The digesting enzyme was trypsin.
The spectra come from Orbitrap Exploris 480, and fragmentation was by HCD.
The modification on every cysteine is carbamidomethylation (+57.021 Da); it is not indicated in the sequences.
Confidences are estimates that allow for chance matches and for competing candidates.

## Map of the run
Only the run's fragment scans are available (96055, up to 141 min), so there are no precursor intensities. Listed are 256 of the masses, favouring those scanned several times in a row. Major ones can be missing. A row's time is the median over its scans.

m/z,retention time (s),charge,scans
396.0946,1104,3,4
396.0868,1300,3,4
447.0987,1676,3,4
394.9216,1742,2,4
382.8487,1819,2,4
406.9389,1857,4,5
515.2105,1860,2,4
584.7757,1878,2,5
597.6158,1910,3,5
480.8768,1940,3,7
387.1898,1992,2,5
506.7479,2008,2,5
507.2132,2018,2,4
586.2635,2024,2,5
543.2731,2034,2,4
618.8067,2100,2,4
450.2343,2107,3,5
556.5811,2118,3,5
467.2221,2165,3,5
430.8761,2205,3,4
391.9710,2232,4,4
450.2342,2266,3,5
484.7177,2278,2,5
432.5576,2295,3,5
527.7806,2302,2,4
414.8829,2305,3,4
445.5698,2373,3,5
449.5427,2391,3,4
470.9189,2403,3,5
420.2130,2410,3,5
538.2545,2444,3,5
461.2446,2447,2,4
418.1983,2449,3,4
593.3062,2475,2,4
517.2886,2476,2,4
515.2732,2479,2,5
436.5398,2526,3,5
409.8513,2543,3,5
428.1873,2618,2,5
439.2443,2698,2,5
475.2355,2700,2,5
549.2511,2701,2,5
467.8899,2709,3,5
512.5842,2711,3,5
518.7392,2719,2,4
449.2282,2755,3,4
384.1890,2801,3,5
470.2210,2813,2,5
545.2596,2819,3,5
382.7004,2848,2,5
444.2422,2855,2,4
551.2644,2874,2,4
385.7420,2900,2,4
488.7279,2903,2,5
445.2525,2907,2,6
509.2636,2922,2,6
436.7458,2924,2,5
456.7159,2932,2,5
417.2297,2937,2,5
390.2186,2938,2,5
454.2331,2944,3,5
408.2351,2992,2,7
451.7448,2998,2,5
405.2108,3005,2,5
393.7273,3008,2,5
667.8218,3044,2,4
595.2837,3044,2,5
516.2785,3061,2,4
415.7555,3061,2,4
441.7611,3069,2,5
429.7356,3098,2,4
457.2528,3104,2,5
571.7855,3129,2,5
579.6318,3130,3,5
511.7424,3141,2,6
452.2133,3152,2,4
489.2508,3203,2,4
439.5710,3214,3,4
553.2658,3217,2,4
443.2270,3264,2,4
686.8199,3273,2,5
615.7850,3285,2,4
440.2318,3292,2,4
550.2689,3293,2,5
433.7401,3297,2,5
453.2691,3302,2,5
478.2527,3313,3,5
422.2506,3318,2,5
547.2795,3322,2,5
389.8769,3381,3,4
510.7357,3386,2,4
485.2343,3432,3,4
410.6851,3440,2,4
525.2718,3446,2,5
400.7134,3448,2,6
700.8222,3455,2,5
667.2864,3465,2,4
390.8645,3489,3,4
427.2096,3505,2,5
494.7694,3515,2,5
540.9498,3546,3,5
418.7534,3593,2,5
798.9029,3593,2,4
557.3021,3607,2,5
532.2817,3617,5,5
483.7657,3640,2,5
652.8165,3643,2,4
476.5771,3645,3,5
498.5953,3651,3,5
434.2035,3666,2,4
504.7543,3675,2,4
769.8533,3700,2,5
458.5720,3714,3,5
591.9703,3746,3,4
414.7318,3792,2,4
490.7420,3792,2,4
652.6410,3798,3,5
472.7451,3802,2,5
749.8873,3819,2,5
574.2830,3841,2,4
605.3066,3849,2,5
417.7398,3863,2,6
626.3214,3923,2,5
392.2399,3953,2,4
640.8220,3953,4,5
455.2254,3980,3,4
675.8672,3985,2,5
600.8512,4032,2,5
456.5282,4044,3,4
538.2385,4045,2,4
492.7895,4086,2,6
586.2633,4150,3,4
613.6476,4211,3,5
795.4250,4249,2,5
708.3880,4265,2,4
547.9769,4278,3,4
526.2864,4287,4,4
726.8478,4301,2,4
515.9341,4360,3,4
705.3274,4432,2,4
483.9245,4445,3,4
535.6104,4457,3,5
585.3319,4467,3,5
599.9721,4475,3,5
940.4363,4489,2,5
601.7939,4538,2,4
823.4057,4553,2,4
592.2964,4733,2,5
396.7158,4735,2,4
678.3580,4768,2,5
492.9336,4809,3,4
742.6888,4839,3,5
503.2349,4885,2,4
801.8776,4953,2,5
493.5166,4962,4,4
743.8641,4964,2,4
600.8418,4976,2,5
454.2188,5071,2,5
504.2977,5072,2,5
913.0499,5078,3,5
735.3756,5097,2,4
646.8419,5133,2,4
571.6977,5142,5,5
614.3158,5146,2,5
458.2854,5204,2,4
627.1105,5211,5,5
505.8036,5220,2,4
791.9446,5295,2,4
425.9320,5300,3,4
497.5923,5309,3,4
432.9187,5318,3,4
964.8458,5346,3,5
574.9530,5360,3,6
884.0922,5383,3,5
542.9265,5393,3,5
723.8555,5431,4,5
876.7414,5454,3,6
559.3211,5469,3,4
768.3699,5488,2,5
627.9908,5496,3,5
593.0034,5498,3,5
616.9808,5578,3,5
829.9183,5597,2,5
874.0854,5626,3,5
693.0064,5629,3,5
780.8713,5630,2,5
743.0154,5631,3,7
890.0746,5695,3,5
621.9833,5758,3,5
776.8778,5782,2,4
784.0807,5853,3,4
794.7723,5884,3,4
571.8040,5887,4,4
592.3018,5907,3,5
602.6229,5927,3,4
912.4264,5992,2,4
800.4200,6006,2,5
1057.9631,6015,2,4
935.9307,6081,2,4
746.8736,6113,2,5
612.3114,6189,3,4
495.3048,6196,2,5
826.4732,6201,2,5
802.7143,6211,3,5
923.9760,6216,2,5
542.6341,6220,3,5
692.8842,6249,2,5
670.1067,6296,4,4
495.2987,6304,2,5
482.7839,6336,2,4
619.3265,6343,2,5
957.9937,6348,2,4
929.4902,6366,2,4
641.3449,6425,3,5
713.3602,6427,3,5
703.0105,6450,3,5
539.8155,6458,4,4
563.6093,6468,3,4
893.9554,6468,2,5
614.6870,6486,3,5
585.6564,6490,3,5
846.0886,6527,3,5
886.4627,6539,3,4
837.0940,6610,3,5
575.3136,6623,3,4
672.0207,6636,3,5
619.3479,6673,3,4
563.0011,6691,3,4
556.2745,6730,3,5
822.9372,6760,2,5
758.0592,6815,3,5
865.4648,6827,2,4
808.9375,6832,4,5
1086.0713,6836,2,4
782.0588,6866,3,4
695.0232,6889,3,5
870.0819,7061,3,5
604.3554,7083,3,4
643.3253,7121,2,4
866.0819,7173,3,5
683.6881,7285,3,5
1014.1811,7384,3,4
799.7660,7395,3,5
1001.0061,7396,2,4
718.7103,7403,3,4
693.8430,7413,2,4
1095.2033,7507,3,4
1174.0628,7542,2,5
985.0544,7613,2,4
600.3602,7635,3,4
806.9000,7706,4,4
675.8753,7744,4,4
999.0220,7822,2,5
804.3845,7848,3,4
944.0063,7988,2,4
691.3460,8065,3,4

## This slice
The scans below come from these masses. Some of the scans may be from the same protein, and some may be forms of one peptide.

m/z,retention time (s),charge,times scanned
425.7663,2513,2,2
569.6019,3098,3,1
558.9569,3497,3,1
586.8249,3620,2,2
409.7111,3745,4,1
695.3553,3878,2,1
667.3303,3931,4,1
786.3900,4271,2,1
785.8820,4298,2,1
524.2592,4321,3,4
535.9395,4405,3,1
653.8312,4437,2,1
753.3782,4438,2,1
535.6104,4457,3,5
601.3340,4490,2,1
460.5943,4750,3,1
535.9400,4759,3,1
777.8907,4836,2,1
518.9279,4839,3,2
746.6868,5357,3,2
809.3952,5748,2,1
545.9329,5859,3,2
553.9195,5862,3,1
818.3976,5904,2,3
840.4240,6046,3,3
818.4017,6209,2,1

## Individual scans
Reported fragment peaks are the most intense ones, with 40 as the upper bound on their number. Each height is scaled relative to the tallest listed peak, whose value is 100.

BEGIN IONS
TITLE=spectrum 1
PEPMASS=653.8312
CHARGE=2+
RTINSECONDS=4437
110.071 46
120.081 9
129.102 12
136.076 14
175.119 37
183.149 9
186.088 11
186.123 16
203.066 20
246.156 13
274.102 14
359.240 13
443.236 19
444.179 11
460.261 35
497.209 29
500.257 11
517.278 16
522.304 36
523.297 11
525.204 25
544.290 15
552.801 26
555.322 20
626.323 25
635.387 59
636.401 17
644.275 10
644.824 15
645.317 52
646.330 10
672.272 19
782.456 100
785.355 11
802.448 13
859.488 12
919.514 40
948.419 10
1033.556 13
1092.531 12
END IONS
Likeliest peptide: SDANHFLYLAR
Confidence in the match: 99%
Alternatives: n/a
Protein: Probable acyltransferase (metX, Q1M812, Rhizobium johnstonii)
Peak identities: 175.119 y1; 246.156 y2; 359.240 y3; 522.304 y4; 635.387 y5; 782.456 y6; 919.514 y7; 460.261 y7^2; 1033.556 y8; 517.278 y8^2; 552.801 y9^2; 203.066 b2; 274.102 b3; 525.204 b5; 672.272 b6; 785.355 b7; 948.419 b8; 544.290 y9-NH3^2; 497.209 a5; 644.275 a6; 644.824 precursor-H2O^2; 645.317 precursor-NH3^2; 186.088 int AN; 110.071 Imm-H; 120.081 Imm-F; 136.076 Imm-Y

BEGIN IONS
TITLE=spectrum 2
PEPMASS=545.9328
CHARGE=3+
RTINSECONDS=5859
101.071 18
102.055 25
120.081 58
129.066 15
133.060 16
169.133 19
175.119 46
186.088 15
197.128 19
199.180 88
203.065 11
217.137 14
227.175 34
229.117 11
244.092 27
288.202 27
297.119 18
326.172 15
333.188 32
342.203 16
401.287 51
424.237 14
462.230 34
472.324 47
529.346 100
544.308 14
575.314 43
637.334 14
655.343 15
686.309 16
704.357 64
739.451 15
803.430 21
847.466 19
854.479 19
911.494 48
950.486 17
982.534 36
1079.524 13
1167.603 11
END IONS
Likeliest peptide: SDGTPVEFVELEGTR
Confidence in the match: 99%
Alternatives: n/a
Protein: Probable acyltransferase (metX, Q1M812, Rhizobium johnstonii)
Peak identities: 175.119 y1; 333.188 y3; 462.230 y4; 575.314 y5; 704.357 y6; 803.430 y7; 950.486 y8; 1079.524 y9; 203.065 b2; 326.172 int PVE; 342.203 int VEL; 102.055 Imm-E; 120.081 Imm-F

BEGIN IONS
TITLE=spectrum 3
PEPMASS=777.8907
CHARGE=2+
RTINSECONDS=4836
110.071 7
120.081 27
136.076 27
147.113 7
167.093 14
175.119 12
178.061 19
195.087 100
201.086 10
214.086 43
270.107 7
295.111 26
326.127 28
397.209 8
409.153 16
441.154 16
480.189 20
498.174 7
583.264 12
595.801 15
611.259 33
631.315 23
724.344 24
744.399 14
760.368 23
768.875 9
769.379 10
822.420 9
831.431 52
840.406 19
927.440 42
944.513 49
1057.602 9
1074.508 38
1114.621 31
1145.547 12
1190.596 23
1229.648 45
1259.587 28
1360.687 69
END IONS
Likeliest peptide: GHMDGLLSIAQAGER
Confidence in the match: 99%
Alternatives: n/a
Protein: Probable acyltransferase (metX, Q1M812, Rhizobium johnstonii)
Peak identities: 175.119 y1; 631.315 y6; 744.399 y7; 831.431 y8; 944.513 y9; 1057.602 y10; 1114.621 y11; 1229.648 y12; 1360.687 y13; 195.087 b2; 326.127 b3; 441.154 b4; 498.174 b5; 611.259 b6; 724.344 b7; 167.093 a2; 583.264 a6; 768.875 precursor-H2O^2; 769.379 precursor-NH3^2; 110.071 Imm-H
Apparently also in the isolation window: FM(ox)NAFSGGTDLSYK [z=2] - 147.113 y1; 295.111 b2; 397.209 y3; 409.153 b3; 480.189 b4; 840.406 y8; 927.440 y9; 1074.508 y10; 1145.547 y11; 1259.587 y12

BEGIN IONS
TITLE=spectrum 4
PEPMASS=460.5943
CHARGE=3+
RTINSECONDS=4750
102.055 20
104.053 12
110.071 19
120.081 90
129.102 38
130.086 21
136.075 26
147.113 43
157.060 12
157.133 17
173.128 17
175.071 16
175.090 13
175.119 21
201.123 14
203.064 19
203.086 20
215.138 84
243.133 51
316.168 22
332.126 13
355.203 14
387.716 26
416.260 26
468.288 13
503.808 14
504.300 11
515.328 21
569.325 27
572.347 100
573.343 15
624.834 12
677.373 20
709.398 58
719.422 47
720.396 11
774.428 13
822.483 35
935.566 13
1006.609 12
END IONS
Likeliest peptide: LEMALLHGTGPIK
Confidence in the match: 99%
Alternatives: n/a
Protein: HTH-type transcriptional regulator TtuA (pRL100430, Q1M776, Rhizobium johnstonii)
Peak identities: 147.113 y1; 572.347 y6; 709.398 y7; 355.203 y7^2; 822.483 y8; 935.566 y9; 468.288 y9^2; 1006.609 y10; 503.808 y10^2; 569.325 y11^2; 243.133 b2; 129.102 y1-H2O; 130.086 y1-NH3; 215.138 a2; 175.090 int MA-CO; 203.086 int MA; 316.168 int MAL; 332.126 int EMA; 102.055 Imm-E; 104.053 Imm-M; 110.071 Imm-H

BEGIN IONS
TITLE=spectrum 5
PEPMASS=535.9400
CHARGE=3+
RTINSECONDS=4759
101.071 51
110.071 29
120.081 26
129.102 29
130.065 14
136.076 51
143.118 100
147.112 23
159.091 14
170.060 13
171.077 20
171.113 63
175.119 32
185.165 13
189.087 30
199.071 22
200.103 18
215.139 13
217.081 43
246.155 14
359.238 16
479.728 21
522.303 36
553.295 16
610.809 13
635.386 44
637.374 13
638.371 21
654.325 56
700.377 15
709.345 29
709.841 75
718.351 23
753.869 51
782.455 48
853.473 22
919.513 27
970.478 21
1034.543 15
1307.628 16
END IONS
Against scan 1, the neutral mass is about 299.15 Da heavier. The peaks in common include scan 1's y1, y2, y3, y4, y5, y6 and y7.
Likeliest peptide: VAQSDAN(deam)HFLYLAR
Confidence in the match: 99%
Alternatives: n/a
Protein: Probable acyltransferase (metX, Q1M812, Rhizobium johnstonii)
Peak identities: 175.119 y1; 246.155 y2; 359.238 y3; 522.303 y4; 635.386 y5; 782.455 y6; 919.513 y7; 1034.543 y8; 553.295 y9^2; 610.809 y10^2; 1307.628 y11; 654.325 y11^2; 718.351 y12^2; 753.869 y13^2; 171.113 b2; 709.345 y12-H2O^2; 709.841 y12-NH3^2; 143.118 a2; 200.103 int AQ; 101.071 Imm-Q; 110.071 Imm-H; 120.081 Imm-F; 136.076 Imm-Y

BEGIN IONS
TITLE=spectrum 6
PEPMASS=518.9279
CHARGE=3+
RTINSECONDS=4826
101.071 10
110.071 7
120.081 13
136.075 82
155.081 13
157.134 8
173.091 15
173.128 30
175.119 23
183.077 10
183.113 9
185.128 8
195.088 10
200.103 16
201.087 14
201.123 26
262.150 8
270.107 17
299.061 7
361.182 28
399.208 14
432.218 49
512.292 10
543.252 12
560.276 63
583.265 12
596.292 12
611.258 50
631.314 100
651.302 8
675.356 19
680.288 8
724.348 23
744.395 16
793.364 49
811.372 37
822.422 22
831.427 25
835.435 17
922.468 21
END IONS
Same neutral mass as scan 3, at another charge and at about the same time. Shared peaks include that scan's b2, b6, b7, y1, y6, y7 and y8.
Likeliest peptide: GHMDGLLSIAQAGER
Confidence in the match: 99%
Alternatives: n/a
Protein: Probable acyltransferase (metX, Q1M812, Rhizobium johnstonii)
Peak identities: 175.119 y1; 361.182 y3; 432.218 y4; 560.276 y5; 631.314 y6; 744.395 y7; 831.427 y8; 195.088 b2; 611.258 b6; 724.348 b7; 811.372 b8; 543.252 y5-NH3; 793.364 b8-H2O; 583.265 a6; 157.134 int IA-CO; 173.128 int LS-CO; 183.113 int LS-H2O; 185.128 int IA; 200.103 int AQ; 201.123 int LS; 101.071 Imm-Q; 110.071 Imm-H

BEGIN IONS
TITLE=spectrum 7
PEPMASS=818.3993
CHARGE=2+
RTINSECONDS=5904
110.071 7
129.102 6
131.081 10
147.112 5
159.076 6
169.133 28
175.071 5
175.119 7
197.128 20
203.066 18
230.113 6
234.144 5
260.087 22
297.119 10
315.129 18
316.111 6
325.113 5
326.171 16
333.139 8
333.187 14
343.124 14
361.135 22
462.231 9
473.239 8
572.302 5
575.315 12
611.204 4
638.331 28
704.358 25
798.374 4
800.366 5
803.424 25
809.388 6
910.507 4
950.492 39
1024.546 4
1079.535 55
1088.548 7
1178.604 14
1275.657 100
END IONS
The same neutral mass as scan 2, at another charge. Recurring here: that scan's y1, y3, y4, y5, y6, y7, y8 and y9.
Likeliest peptide: SDGTPVEFVELEGTR
Confidence in the match: 99%
Alternatives: n/a
Protein: Probable acyltransferase (metX, Q1M812, Rhizobium johnstonii)
Peak identities: 175.119 y1; 333.187 y3; 462.231 y4; 575.315 y5; 704.358 y6; 803.424 y7; 950.492 y8; 1079.535 y9; 1178.604 y10; 1275.657 y11; 638.331 y11^2; 203.066 b2; 260.087 b3; 361.135 b4; 343.124 b4-H2O; 175.071 a2; 333.139 a4; 809.388 precursor-H2O^2; 131.081 int GT-CO; 159.076 int GT; 169.133 int PV-CO; 197.128 int PV; 326.171 int PVE; 473.239 int PVEF

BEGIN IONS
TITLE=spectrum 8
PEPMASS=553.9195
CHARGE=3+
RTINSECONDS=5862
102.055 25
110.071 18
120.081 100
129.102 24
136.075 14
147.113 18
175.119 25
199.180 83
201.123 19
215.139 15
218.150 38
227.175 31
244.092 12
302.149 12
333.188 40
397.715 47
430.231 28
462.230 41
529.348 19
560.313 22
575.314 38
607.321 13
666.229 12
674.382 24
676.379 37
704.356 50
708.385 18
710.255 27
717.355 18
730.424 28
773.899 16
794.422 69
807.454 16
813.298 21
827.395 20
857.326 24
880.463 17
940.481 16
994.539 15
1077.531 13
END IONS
Relative to scan 7, the neutral mass is about 23.95 Da heavier. The peaks in common include scan 7's y1, y3, y4, y5 and y6.
Likeliest peptide: SDGTPVEFVELEGTR with an aluminium ion in place of three protons (+23.958 Da); the site is not settled
Confidence in the match: 90%
Alternatives: n/a
Protein: Probable acyltransferase (metX, Q1M812, Rhizobium johnstonii)
Peak identities: 175.119 y1; 333.188 y3; 462.230 y4; 575.314 y5; 704.356 y6; 710.255 b7; 857.326 b8; 102.055 Imm-E; 120.081 Imm-F

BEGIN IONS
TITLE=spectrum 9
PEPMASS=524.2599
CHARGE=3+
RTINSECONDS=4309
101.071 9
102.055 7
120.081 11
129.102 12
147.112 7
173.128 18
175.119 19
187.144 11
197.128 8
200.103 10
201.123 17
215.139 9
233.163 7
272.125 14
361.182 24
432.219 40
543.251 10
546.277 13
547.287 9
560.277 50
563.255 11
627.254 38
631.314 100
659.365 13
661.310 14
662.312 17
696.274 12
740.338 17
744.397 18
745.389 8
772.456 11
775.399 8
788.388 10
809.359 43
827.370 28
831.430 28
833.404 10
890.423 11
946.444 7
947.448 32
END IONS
Relative to scan 3, the neutral mass is about 15.99 Da heavier. Recurring here: scan 3's y1, y6, y7 and y8. Shifted by that mass: that scan's b6 to 627.254, b7 to 740.338.
Likeliest peptide: GHM(ox)DGLLSIAQAGER
Confidence in the match: 99%
Alternatives: n/a
Protein: Probable acyltransferase (metX, Q1M812, Rhizobium johnstonii)
Peak identities: 175.119 y1; 361.182 y3; 432.219 y4; 560.277 y5; 631.314 y6; 744.397 y7; 831.430 y8; 627.254 b6; 740.338 b7; 827.370 b8; 543.251 y5-NH3; 563.255 b6-CH4SO; 809.359 b8-H2O; 173.128 int LS-CO; 200.103 int AQ; 201.123 int LS; 101.071 Imm-Q; 102.055 Imm-E

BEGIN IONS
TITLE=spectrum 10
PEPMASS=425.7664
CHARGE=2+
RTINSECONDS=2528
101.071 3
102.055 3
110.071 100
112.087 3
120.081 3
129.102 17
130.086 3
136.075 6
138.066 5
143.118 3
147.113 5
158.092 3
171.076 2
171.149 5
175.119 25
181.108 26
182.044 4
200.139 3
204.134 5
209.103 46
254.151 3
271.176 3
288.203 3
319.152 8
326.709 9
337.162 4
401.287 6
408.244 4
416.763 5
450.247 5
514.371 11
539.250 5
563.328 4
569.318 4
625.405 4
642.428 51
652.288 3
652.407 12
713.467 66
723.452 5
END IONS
Likeliest peptide: HAQIILR
Confidence in the match: 99%
Alternatives: n/a
Protein: HTH-type transcriptional regulator TtuA (pRL100430, Q1M776, Rhizobium johnstonii)
Peak identities: 175.119 y1; 288.203 y2; 401.287 y3; 514.371 y4; 642.428 y5; 713.467 y6; 209.103 b2; 337.162 b3; 450.247 b4; 563.328 b5; 158.092 y1-NH3; 271.176 y2-NH3; 625.405 y5-NH3; 319.152 b3-H2O; 181.108 a2; 416.763 precursor-H2O^2; 101.071 Imm-Q; 110.071 Imm-H; 112.087 Imm-R-NH3

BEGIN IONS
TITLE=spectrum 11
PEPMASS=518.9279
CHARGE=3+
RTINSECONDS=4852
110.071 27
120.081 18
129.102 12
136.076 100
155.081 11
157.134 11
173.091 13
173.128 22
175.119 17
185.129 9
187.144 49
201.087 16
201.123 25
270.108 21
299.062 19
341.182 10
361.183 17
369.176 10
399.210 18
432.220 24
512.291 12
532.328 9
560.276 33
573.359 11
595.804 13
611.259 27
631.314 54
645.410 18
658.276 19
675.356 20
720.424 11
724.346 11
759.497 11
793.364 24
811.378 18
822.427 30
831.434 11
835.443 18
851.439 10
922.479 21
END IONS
Same precursor as scan 6 and at about the same time. The peaks in common include that scan's b7, b8, y1, y3, y4, y5, y6 and y8.
Likeliest peptide: GHMDGLLSIAQAGER
Confidence in the match: 99%
Alternatives: n/a
Protein: Probable acyltransferase (metX, Q1M812, Rhizobium johnstonii)
Peak identities: 175.119 y1; 361.183 y3; 432.220 y4; 560.276 y5; 631.314 y6; 831.434 y8; 611.259 b6; 724.346 b7; 811.378 b8; 793.364 b8-H2O; 110.071 Imm-H

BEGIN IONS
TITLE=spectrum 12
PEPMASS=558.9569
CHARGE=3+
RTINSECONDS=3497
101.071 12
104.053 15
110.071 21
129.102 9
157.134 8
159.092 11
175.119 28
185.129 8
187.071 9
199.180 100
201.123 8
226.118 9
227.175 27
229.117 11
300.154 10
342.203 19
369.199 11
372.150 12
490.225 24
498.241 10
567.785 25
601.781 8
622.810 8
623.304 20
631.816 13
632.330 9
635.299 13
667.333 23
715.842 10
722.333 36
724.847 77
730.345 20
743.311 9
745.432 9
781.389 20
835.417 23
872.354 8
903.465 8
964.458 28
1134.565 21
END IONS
Likeliest peptide: LLDAQGLEISHEGHR
Confidence in the match: 99%
Alternatives: n/a
Protein: GP-PDE domain-containing protein (pRL90263, Q1M8H9, Rhizobium johnstonii)
Peak identities: 175.119 y1; 369.199 y3; 498.241 y4; 635.299 y5; 722.333 y6; 835.417 y7; 964.458 y8; 1134.565 y10; 567.785 y10^2; 631.816 y11^2; 667.333 y12^2; 724.847 y13^2; 781.389 y14^2; 227.175 b2; 342.203 b3; 622.810 y11-H2O^2; 623.304 y11-NH3^2; 715.842 y13-H2O^2; 199.180 a2; 187.071 int DA; 201.123 int IS; 229.117 int LD; 300.154 int LDA; 372.150 int DAQG; 101.071 Imm-Q; 110.071 Imm-H

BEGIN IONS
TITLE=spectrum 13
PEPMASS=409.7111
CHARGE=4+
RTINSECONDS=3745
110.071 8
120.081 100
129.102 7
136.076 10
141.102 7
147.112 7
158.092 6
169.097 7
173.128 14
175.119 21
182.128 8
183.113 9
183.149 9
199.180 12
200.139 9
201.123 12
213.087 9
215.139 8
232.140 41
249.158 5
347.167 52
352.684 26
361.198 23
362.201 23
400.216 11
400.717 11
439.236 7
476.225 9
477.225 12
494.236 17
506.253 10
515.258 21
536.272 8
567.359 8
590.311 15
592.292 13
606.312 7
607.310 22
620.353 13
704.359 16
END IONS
Likeliest peptide: ATGHIVHTPDLFDGR
Confidence in the match: 90%
Alternatives: n/a
Protein: Serine hydroxymethyltransferase (RL3034, Q1MEV2, Rhizobium johnstonii)
Peak identities: 175.119 y1; 232.140 y2; 347.167 y3; 494.236 y4; 515.258 b10^2; 158.092 y1-NH3; 476.225 y4-H2O; 400.216 b8-H2O^2; 506.253 b10-H2O^2; 213.087 int PD; 110.071 Imm-H; 120.081 Imm-F; 400.717 b8-H2O^2 isotope

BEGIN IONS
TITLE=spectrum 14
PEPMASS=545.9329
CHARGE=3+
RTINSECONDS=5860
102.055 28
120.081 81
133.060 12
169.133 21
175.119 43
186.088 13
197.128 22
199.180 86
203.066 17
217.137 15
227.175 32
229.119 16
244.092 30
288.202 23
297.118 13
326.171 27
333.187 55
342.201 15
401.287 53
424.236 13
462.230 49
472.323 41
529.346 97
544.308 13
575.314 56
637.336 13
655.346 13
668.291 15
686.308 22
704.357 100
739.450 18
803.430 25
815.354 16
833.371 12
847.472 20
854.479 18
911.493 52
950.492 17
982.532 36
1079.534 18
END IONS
Same precursor as scan 2 and at about the same time. The peaks in common include scan 2's y1, y3, y4, y5, y6, y7, y8 and y9.
Likeliest peptide: SDGTPVEFVELEGTR
Confidence in the match: 99%
Alternatives: n/a
Protein: Probable acyltransferase (metX, Q1M812, Rhizobium johnstonii)
Peak identities: 175.119 y1; 333.187 y3; 462.230 y4; 575.314 y5; 704.357 y6; 803.430 y7; 950.492 y8; 1079.534 y9; 203.066 b2; 833.371 b8; 668.291 b7-H2O; 815.354 b8-H2O; 169.133 int PV-CO; 197.128 int PV; 229.119 int VE; 326.171 int PVE; 342.201 int VEL; 102.055 Imm-E; 120.081 Imm-F

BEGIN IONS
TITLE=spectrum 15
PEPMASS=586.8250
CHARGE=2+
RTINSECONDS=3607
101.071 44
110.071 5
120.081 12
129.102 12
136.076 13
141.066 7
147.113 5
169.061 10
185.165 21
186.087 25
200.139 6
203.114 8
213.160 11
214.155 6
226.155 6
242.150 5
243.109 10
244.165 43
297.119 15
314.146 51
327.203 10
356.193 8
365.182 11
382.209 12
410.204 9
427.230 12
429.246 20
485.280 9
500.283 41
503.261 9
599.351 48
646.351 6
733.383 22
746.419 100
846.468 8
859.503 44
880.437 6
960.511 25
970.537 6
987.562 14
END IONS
Likeliest peptide: ANQLFVAGQPK
Confidence in the match: 99%
Alternatives: n/a
Protein: Probable acyltransferase (metX, Q1M812, Rhizobium johnstonii)
Peak identities: 147.113 y1; 244.165 y2; 429.246 y4; 500.283 y5; 599.351 y6; 746.419 y7; 859.503 y8; 987.562 y9; 186.087 b2; 314.146 b3; 427.230 b4; 129.102 y1-H2O; 226.155 y2-H2O; 970.537 y9-NH3; 169.061 b2-NH3; 297.119 b3-NH3; 410.204 b4-NH3; 214.155 int QL-CO; 242.150 int QL; 243.109 int NQ; 356.193 int NQL; 503.261 int NQLF; 101.071 Imm-Q; 120.081 Imm-F
Apparently also in the isolation window: IVNISSINGQK [z=2] - 213.160 b2; 327.203 b3; 646.351 y6; 733.383 y7; 846.468 y8; 960.511 y9

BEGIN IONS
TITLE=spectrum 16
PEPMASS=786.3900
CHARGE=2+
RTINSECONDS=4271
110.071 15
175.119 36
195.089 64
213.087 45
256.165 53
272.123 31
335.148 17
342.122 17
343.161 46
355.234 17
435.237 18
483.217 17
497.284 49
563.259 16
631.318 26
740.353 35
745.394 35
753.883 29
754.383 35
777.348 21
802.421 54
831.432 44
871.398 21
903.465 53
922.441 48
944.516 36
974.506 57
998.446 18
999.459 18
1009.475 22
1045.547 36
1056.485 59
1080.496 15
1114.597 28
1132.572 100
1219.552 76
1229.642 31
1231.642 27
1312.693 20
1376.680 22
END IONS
Likeliest peptide: GHM(ox)DGLLSIAQAGER with an M+1 precursor
Confidence in the match: 85%
Alternatives: n/a
Protein: Probable acyltransferase (metX, Q1M812, Rhizobium johnstonii)
Peak identities: 175.119 y1; 631.318 y6; 831.432 y8; 944.516 y9; 1229.642 y12; 1376.680 y13; 195.089 b2; 342.122 b3; 740.353 b7; 1312.693 y13-CH4SO; 563.259 b6-CH4SO; 922.441 b9-H2O; 753.883 precursor-CH4SO^2; 110.071 Imm-H; 754.383 precursor-CH4SO^2 isotope

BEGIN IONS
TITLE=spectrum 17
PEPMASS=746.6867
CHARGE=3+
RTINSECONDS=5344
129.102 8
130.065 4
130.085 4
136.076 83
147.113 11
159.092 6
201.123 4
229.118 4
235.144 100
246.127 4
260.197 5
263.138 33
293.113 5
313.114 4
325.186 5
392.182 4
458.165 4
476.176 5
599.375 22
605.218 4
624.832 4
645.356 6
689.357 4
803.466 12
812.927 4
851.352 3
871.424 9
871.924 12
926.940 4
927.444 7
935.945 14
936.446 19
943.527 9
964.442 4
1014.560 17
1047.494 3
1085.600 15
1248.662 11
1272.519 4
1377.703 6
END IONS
Likeliest peptide: THEQTTAAERQTTFNDM(ox)IK
Confidence in the match: 90%
Alternatives: n/a
Protein: Purine nucleoside phosphorylase DeoD-type (deoD, P0ABP9, Escherichia coli)
Peak identities: 147.113 y1; 260.197 y2; 392.182 y6^2; 871.924 y15^2; 935.945 y16^2; 129.102 y1-H2O; 130.085 y1-NH3; 926.940 y16-H2O^2; 927.444 y16-NH3^2; 936.446 y16^2 isotope

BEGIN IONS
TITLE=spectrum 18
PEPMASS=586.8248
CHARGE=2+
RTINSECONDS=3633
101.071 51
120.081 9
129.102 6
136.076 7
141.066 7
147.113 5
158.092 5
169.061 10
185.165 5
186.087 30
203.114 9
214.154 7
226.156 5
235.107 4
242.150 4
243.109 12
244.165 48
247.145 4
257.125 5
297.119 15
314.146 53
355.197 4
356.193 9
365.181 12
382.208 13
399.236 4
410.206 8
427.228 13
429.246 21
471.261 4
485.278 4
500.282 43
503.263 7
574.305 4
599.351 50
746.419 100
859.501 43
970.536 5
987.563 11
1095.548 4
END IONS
The same precursor as scan 15 and at about the same time. Shared peaks include scan 15's y1, y2, y4, y5, y6, y7, y8 and y9.
Likeliest peptide: ANQLFVAGQPK
Confidence in the match: 99%
Alternatives: n/a
Protein: Probable acyltransferase (metX, Q1M812, Rhizobium johnstonii)
Peak identities: 147.113 y1; 244.165 y2; 429.246 y4; 500.282 y5; 599.351 y6; 746.419 y7; 859.501 y8; 987.563 y9; 186.087 b2; 314.146 b3; 427.228 b4; 129.102 y1-H2O; 226.156 y2-H2O; 355.197 y3-NH3; 970.536 y9-NH3; 169.061 b2-NH3; 297.119 b3-NH3; 410.206 b4-NH3; 158.092 a2; 399.236 a4; 214.154 int QL-CO; 242.150 int QL; 243.109 int NQ; 247.145 int FV; 257.125 int AGQ; 356.193 int NQL; 503.263 int NQLF; 101.071 Imm-Q; 120.081 Imm-F

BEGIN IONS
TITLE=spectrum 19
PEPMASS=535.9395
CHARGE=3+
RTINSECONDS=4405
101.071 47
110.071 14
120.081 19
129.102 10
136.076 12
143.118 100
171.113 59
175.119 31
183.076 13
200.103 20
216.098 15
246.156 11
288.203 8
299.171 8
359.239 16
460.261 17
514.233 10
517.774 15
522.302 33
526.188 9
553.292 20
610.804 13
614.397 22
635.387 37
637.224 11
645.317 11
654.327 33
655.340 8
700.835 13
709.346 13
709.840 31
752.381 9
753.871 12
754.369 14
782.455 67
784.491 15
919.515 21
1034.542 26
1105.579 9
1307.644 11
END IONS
The same precursor as scan 5, but 6 min earlier. Recurring here: that scan's y6, y7, y8, y9^2, y10^2, y11, y11^2 and y13^2.
Likeliest peptide: VAQSDAN(deam)HFLYLAR
Confidence in the match: 99%
Alternatives: n/a
Protein: Probable acyltransferase (metX, Q1M812, Rhizobium johnstonii)
Peak identities: 175.119 y1; 246.156 y2; 359.239 y3; 522.302 y4; 635.387 y5; 782.455 y6; 919.515 y7; 460.261 y7^2; 1034.542 y8; 517.774 y8^2; 1105.579 y9; 553.292 y9^2; 610.804 y10^2; 1307.644 y11; 654.327 y11^2; 753.871 y13^2; 171.113 b2; 299.171 b3; 645.317 y11-H2O^2; 709.346 y12-H2O^2; 709.840 y12-NH3^2; 143.118 a2; 200.103 int AQ; 216.098 int QS; 101.071 Imm-Q; 110.071 Imm-H; 120.081 Imm-F; 136.076 Imm-Y; 754.369 y13^2 isotope

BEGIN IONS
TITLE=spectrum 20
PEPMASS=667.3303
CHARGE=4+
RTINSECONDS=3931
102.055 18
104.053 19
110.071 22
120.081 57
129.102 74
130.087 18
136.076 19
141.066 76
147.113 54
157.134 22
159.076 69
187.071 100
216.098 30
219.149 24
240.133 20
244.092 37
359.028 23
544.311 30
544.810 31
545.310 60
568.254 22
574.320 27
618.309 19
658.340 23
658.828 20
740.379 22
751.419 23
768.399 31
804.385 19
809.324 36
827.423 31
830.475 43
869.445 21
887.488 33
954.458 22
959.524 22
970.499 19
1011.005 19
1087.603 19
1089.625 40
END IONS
Likeliest peptide: ADGGFVVLHDKELEGETTGHGAVAEK
Confidence in the match: 90%
Alternatives: n/a
Protein: GP-PDE domain-containing protein (pRL90263, Q1M8H9, Rhizobium johnstonii)
Peak identities: 147.113 y1; 574.320 y6; 768.399 y8; 869.445 y9; 970.499 y10; 954.458 y18^2; 1011.005 y19^2; 740.379 y21^3; 827.423 y24^3; 187.071 b2; 244.092 b3; 129.102 y1-H2O; 130.087 y1-NH3; 159.076 a2; 216.098 a3; 102.055 Imm-E; 110.071 Imm-H; 120.081 Imm-F

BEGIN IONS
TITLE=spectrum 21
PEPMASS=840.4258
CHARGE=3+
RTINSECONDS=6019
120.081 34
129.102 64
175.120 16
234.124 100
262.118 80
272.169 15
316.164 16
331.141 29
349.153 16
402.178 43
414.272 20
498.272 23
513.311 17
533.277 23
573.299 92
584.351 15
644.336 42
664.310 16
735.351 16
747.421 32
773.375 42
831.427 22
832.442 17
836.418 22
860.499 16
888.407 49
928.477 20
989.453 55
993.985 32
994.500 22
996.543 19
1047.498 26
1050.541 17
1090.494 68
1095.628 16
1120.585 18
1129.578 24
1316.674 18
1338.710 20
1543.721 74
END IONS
Likeliest peptide: NFSALMALKPDQITTDEAPATER
Confidence in the match: 90%
Alternatives: n/a
Protein: GP-PDE domain-containing protein (pRL90263, Q1M8H9, Rhizobium johnstonii)
Peak identities: 175.120 y1; 573.299 y5; 644.336 y6; 773.375 y7; 888.407 y8; 989.453 y9; 1090.494 y10; 1543.721 y14; 836.418 y15^2; 928.477 y17^2; 993.985 y18^2; 1050.541 y19^2; 1129.578 y21^2; 262.118 b2; 349.153 b3; 533.277 b5; 664.310 b6; 735.351 b7; 1316.674 b12; 1120.585 y21-H2O^2; 331.141 b3-H2O; 402.178 b4-H2O; 234.124 a2; 120.081 Imm-F

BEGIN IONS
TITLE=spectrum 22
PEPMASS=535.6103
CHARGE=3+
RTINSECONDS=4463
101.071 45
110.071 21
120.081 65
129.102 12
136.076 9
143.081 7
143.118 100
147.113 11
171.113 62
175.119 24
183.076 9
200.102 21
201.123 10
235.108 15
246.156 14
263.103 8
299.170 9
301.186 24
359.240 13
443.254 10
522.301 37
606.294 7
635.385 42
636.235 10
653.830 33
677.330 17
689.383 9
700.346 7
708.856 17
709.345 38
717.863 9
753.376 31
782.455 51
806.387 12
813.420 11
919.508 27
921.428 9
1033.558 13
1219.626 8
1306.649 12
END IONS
Relative to scan 19, the neutral mass is about 0.99 Da lighter. Recurring here: scan 19's b3, y1, y2, y3, y4, y5, y6 and y7. Shifted by that mass, divided by the ion's charge: scan 19's y8 to 1033.558, y11 to 1306.649, y11^2 to 653.830, y13^2 to 753.376.
Likeliest peptide: VAQSDANHFLYLAR
Confidence in the match: 99%
Alternatives: n/a
Protein: Probable acyltransferase (metX, Q1M812, Rhizobium johnstonii)
Peak identities: 175.119 y1; 246.156 y2; 359.240 y3; 522.301 y4; 635.385 y5; 782.455 y6; 919.508 y7; 1033.558 y8; 1219.626 y10; 1306.649 y11; 653.830 y11^2; 717.863 y12^2; 753.376 y13^2; 171.113 b2; 299.170 b3; 708.856 y12-H2O^2; 709.345 y12-NH3^2; 143.118 a2; 200.102 int AQ; 101.071 Imm-Q; 110.071 Imm-H; 120.081 Imm-F; 136.076 Imm-Y

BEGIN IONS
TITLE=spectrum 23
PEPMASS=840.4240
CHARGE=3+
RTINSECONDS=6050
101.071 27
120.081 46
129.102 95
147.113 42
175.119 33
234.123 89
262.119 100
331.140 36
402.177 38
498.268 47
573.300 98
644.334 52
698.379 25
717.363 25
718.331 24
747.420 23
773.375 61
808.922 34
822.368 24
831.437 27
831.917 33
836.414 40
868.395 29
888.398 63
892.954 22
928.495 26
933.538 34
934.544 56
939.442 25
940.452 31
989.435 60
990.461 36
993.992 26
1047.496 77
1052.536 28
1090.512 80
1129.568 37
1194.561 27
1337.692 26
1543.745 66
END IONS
Same precursor as scan 21. Shared peaks include that scan's y7, y8, y9, y10, y14, y15^2, y18^2 and y21^2.
Likeliest peptide: NFSALMALKPDQITTDEAPATER
Confidence in the match: 99%
Alternatives: n/a
Protein: GP-PDE domain-containing protein (pRL90263, Q1M8H9, Rhizobium johnstonii)
Peak identities: 175.119 y1; 573.300 y5; 644.334 y6; 773.375 y7; 888.398 y8; 989.435 y9; 1090.512 y10; 1543.745 y14; 836.414 y15^2; 892.954 y16^2; 993.992 y18^2; 1129.568 y21^2; 262.119 b2; 331.140 b3-H2O; 402.177 b4-H2O; 718.331 b7-NH3; 234.123 a2; 101.071 Imm-Q; 120.081 Imm-F

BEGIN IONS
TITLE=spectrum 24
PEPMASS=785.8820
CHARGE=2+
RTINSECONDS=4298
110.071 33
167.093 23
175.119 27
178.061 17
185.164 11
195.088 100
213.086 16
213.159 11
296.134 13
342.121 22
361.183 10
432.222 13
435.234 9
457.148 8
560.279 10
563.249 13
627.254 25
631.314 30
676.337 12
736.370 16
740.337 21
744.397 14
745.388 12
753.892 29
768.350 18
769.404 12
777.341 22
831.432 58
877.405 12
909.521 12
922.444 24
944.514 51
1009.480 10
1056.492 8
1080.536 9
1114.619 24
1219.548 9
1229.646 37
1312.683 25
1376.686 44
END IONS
The same neutral mass as scan 9, in a different charge state and at about the same time. Shared peaks include that scan's b7, y1, y3, y4, y5, y6, y7 and y8.
Likeliest peptide: GHM(ox)DGLLSIAQAGER
Confidence in the match: 99%
Alternatives: n/a
Protein: Probable acyltransferase (metX, Q1M812, Rhizobium johnstonii)
Peak identities: 175.119 y1; 361.183 y3; 432.222 y4; 560.279 y5; 631.314 y6; 744.397 y7; 831.432 y8; 944.514 y9; 1114.619 y11; 1229.646 y12; 1376.686 y13; 195.088 b2; 342.121 b3; 457.148 b4; 627.254 b6; 740.337 b7; 1312.683 y13-CH4SO; 676.337 b7-CH4SO; 922.444 b9-H2O; 167.093 a2; 110.071 Imm-H

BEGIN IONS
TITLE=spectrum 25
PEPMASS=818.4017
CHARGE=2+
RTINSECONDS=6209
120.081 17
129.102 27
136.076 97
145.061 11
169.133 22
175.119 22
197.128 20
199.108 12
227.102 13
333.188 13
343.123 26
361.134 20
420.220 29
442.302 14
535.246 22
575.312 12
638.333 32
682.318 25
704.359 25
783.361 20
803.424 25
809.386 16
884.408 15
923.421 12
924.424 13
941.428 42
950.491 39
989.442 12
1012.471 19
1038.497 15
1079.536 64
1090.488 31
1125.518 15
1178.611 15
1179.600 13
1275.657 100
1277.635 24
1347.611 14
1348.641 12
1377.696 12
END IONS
The same precursor as scan 7, but 5 min later. The peaks in common include that scan's y5, y6, y7, y8, y9, y10, y11 and y11^2.
Likeliest peptide: SDGTPVEFVELEGTR
Confidence in the match: 90%
Alternatives: n/a
Protein: Probable acyltransferase (metX, Q1M812, Rhizobium johnstonii)
Peak identities: 175.119 y1; 333.188 y3; 575.312 y5; 704.359 y6; 803.424 y7; 950.491 y8; 1079.536 y9; 1178.611 y10; 1275.657 y11; 638.333 y11^2; 361.134 b4; 343.123 b4-H2O; 809.386 precursor-H2O^2; 169.133 int PV-CO; 197.128 int PV; 199.108 int TP; 120.081 Imm-F

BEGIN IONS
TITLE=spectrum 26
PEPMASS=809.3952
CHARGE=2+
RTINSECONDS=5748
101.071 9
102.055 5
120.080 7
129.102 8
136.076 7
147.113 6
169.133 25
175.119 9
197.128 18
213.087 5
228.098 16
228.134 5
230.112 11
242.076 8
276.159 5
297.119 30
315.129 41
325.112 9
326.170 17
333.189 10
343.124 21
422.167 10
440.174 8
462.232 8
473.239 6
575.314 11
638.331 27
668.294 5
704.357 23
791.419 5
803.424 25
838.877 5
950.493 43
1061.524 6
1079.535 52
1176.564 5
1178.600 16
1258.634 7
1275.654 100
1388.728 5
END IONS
Likeliest peptide: SD(-h2o)GTPVEFVELEGTR
Confidence in the match: 45%
Alternatives: S(-h2o)DGTPVEFVELEGTR (prob. 25%); SDGT(-h2o)PVEFVELEGTR (prob. 15%)
The doubt is over which residue is modified.
Protein: Probable acyltransferase (metX, Q1M812, Rhizobium johnstonii)
Peak identities for the first candidate: 175.119 y1; 333.189 y3; 462.232 y4; 575.314 y5; 704.357 y6; 803.424 y7; 950.493 y8; 1079.535 y9; 1178.600 y10; 1275.654 y11; 638.331 y11^2; 242.076 b3; 343.124 b4; 440.174 b5; 668.294 b7; 1061.524 y9-H2O; 1258.634 y11-NH3; 325.112 b4-H2O; 422.167 b5-H2O; 315.129 a4; 169.133 int PV-CO; 197.128 int PV; 326.170 int PVE; 473.239 int PVEF; 102.055 Imm-E; 120.080 Imm-F

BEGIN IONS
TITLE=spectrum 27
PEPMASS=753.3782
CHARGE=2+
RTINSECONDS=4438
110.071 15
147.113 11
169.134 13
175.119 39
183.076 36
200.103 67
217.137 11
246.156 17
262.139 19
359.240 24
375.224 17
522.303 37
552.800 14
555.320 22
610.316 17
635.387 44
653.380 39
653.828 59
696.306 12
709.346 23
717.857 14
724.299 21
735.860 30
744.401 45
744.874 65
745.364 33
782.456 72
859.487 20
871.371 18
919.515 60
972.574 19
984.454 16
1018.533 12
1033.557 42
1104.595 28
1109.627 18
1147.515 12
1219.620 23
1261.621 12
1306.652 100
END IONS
Relative to scan 22, this peptide measures about 99.07 Da lighter. Recurring here: that scan's y5, y6, y7, y8, y10, y11, y11^2 and y12^2. Moved by the same mass: scan 22's b3 to 200.103 (b2 here).
Likeliest peptide: AQSDANHFLYLAR
Confidence in the match: 99%
Alternatives: n/a
Protein: Probable acyltransferase (metX, Q1M812, Rhizobium johnstonii)
Peak identities: 175.119 y1; 246.156 y2; 359.240 y3; 522.303 y4; 635.387 y5; 782.456 y6; 919.515 y7; 1033.557 y8; 1104.595 y9; 552.800 y9^2; 1219.620 y10; 610.316 y10^2; 1306.652 y11; 653.828 y11^2; 717.857 y12^2; 200.103 b2; 724.299 b7; 871.371 b8; 984.454 b9; 1147.515 b10; 709.346 y12-NH3^2; 183.076 b2-NH3; 696.306 a7; 110.071 Imm-H

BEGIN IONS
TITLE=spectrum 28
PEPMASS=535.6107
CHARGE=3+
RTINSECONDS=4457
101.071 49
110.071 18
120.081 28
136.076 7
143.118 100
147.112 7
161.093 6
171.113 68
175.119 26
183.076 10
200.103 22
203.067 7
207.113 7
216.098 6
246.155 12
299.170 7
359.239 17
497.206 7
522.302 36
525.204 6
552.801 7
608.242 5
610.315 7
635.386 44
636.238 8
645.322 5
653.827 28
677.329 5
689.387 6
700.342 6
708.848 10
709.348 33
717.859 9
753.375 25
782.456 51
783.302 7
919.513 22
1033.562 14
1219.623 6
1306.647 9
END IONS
The same precursor as scan 22 and at about the same time. The peaks in common include that scan's y6, y7, y8, y10, y11, y11^2, y12^2 and y13^2.
Likeliest peptide: VAQSDANHFLYLAR
Confidence in the match: 99%
Alternatives: n/a
Protein: Probable acyltransferase (metX, Q1M812, Rhizobium johnstonii)
Peak identities: 175.119 y1; 246.155 y2; 359.239 y3; 522.302 y4; 635.386 y5; 782.456 y6; 919.513 y7; 1033.562 y8; 552.801 y9^2; 1219.623 y10; 610.315 y10^2; 1306.647 y11; 653.827 y11^2; 717.859 y12^2; 753.375 y13^2; 171.113 b2; 299.170 b3; 645.322 y11-NH3^2; 708.848 y12-H2O^2; 709.348 y12-NH3^2; 143.118 a2; 200.103 int AQ; 203.067 int SD; 216.098 int QS; 101.071 Imm-Q; 110.071 Imm-H; 120.081 Imm-F; 136.076 Imm-Y

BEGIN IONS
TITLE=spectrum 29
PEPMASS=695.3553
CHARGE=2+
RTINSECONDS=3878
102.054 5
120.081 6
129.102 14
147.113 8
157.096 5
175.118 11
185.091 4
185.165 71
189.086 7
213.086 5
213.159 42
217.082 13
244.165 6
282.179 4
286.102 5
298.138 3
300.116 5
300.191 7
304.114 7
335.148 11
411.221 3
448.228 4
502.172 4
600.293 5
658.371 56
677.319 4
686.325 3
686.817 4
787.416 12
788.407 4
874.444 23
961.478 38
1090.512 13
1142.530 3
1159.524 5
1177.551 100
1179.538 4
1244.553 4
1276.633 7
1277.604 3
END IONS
Likeliest peptide: IVSESSEPLICR
Confidence in the match: 99%
Alternatives: n/a
Protein: HTH-type transcriptional regulator TtuA (pRL100430, Q1M776, Rhizobium johnstonii)
Peak identities: 175.118 y1; 335.148 y2; 448.228 y3; 658.371 y5; 787.416 y6; 874.444 y7; 961.478 y8; 1090.512 y9; 1177.551 y10; 1276.633 y11; 213.159 b2; 300.191 b3; 1159.524 y10-H2O; 282.179 b3-H2O; 411.221 b4-H2O; 185.165 a2; 189.086 int SE-CO; 217.082 int SE; 286.102 int SES-H2O; 304.114 int SES; 102.054 Imm-E

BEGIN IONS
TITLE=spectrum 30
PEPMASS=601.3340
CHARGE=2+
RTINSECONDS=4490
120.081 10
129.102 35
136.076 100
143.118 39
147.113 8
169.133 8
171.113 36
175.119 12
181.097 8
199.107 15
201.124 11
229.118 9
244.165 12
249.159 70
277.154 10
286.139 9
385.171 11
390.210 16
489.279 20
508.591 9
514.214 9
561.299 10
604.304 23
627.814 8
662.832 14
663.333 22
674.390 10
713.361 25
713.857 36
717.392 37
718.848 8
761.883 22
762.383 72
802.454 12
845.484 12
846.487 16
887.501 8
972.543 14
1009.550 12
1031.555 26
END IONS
Likeliest peptide: AVGSGLGATIMPK
Confidence in the match: 90%
Alternatives: n/a
Protein: HTH-type transcriptional regulator TtuA (pRL100430, Q1M776, Rhizobium johnstonii)
Peak identities: 147.113 y1; 244.165 y2; 717.392 y7; 887.501 y9; 1031.555 y11; 171.113 b2; 129.102 y1-H2O; 143.118 a2
Apparently also in the isolation window: LYPTADEYKLDVASGR [z=3] - 175.119 y1; 277.154 b2; 390.210 y4; 489.279 y5; 604.304 y6; 845.484 y8

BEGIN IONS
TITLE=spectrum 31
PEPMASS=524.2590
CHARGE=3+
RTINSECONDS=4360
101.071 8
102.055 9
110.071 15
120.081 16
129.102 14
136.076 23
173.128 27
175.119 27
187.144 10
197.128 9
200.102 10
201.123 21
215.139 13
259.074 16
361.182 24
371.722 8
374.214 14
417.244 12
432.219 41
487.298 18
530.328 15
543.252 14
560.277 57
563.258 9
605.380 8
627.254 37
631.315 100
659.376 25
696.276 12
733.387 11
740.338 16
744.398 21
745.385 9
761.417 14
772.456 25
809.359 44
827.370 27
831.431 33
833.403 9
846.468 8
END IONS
Same precursor as scan 9. Recurring here: that scan's b8, y1, y3, y4, y5, y6, y7 and y8.
Likeliest peptide: GHM(ox)DGLLSIAQAGER
Confidence in the match: 99%
Alternatives: n/a
Protein: Probable acyltransferase (metX, Q1M812, Rhizobium johnstonii)
Peak identities: 175.119 y1; 361.182 y3; 432.219 y4; 560.277 y5; 631.315 y6; 744.398 y7; 831.431 y8; 627.254 b6; 740.338 b7; 827.370 b8; 543.252 y5-NH3; 563.258 b6-CH4SO; 809.359 b8-H2O; 173.128 int LS-CO; 200.102 int AQ; 201.123 int LS; 101.071 Imm-Q; 102.055 Imm-E; 110.071 Imm-H

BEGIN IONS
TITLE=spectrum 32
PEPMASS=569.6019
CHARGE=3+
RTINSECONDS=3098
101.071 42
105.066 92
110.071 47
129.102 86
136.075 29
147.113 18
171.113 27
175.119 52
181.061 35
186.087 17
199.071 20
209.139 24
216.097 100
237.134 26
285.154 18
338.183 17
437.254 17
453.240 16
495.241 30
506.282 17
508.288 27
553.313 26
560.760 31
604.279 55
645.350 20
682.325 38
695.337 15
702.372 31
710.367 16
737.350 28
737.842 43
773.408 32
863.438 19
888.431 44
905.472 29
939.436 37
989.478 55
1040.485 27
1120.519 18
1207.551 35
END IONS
Likeliest peptide: SQQGVSMTDAGHAVYR
Confidence in the match: 99%
Alternatives: n/a
Protein: HTH-type transcriptional regulator TtuA (pRL100430, Q1M776, Rhizobium johnstonii)
Peak identities: 175.119 y1; 338.183 y2; 437.254 y3; 508.288 y4; 645.350 y5; 702.372 y6; 773.408 y7; 888.431 y8; 989.478 y9; 495.241 y9^2; 1120.519 y10; 560.760 y10^2; 1207.551 y11; 604.279 y11^2; 682.325 y13^2; 216.097 b2; 737.350 y14-H2O^2; 737.842 y14-NH3^2; 199.071 b2-NH3; 171.113 int AV; 186.087 int QG; 285.154 int QGV; 101.071 Imm-Q; 110.071 Imm-H; 136.075 Imm-Y

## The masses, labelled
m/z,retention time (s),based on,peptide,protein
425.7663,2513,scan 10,HAQIILR,HTH-type transcriptional regulator TtuA (Q1M776)
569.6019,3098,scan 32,SQQGVSMTDAGHAVYR,HTH-type transcriptional regulator TtuA (Q1M776)
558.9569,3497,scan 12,LLDAQGLEISHEGHR,GP-PDE domain-containing protein (Q1M8H9)
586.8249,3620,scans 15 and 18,ANQLFVAGQPK,metX
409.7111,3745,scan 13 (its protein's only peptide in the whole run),ATGHIVHTPDLFDGR,Serine hydroxymethyltransferase (Q1MEV2) (rests on one peptide)
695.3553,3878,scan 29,IVSESSEPLICR,HTH-type transcriptional regulator TtuA (Q1M776)
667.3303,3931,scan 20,ADGGFVVLHDKELEGETTGHGAVAEK,GP-PDE domain-containing protein (Q1M8H9)
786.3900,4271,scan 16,GHM(ox)DGLLSIAQAGER with an M+1 precursor,metX
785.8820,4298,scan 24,GHM(ox)DGLLSIAQAGER,metX
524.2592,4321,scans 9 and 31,GHM(ox)DGLLSIAQAGER,metX
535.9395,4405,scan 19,VAQSDAN(deam)HFLYLAR,metX
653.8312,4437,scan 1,SDANHFLYLAR,metX
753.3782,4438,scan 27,AQSDANHFLYLAR,metX
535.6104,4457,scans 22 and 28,VAQSDANHFLYLAR,metX
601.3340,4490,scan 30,AVGSGLGATIMPK,HTH-type transcriptional regulator TtuA (Q1M776)
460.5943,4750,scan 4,LEMALLHGTGPIK,HTH-type transcriptional regulator TtuA (Q1M776)
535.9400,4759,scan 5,VAQSDAN(deam)HFLYLAR,metX
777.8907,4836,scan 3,GHMDGLLSIAQAGER,metX
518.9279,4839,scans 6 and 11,GHMDGLLSIAQAGER,metX
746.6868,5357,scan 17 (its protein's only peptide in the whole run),THEQTTAAERQTTFNDM(ox)IK,deoD (rests on one peptide)
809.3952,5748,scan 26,SD(-h2o)GTPVEFVELEGTR (site uncertain),metX
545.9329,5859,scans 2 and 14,SDGTPVEFVELEGTR,metX
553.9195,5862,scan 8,"SDGTPVEFVELEGTR, carrying an aluminium ion in place of three protons (+23.958 Da) at an undetermined site",metX
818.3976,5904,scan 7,SDGTPVEFVELEGTR,metX
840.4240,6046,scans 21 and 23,NFSALMALKPDQITTDEAPATER,GP-PDE domain-containing protein (Q1M8H9)
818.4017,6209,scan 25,SDGTPVEFVELEGTR,metX

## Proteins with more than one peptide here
- Scans 1, 2, 3, 5, 6, 7, 8, 9, 11, 14, 15, 16, 18, 19, 22, 24, 25, 26, 27, 28 and 31: 6 peptides of Probable acyltransferase (metX, Q1M812, Rhizobium johnstonii). These scans cover residues 291-315 and 354-383 of its 391 residues.
- Scans 4, 10, 29, 30 and 32: 5 peptides of HTH-type transcriptional regulator TtuA (pRL100430, Q1M776, Rhizobium johnstonii). These scans cover residues 51-73, 142-154, 232-244 and 250-261 of its 301 residues.
- Scans 12, 20, 21 and 23: 3 peptides of GP-PDE domain-containing protein (pRL90263, Q1M8H9, Rhizobium johnstonii). These scans cover residues 6-20, 60-85 and 259-281 of its 287 residues.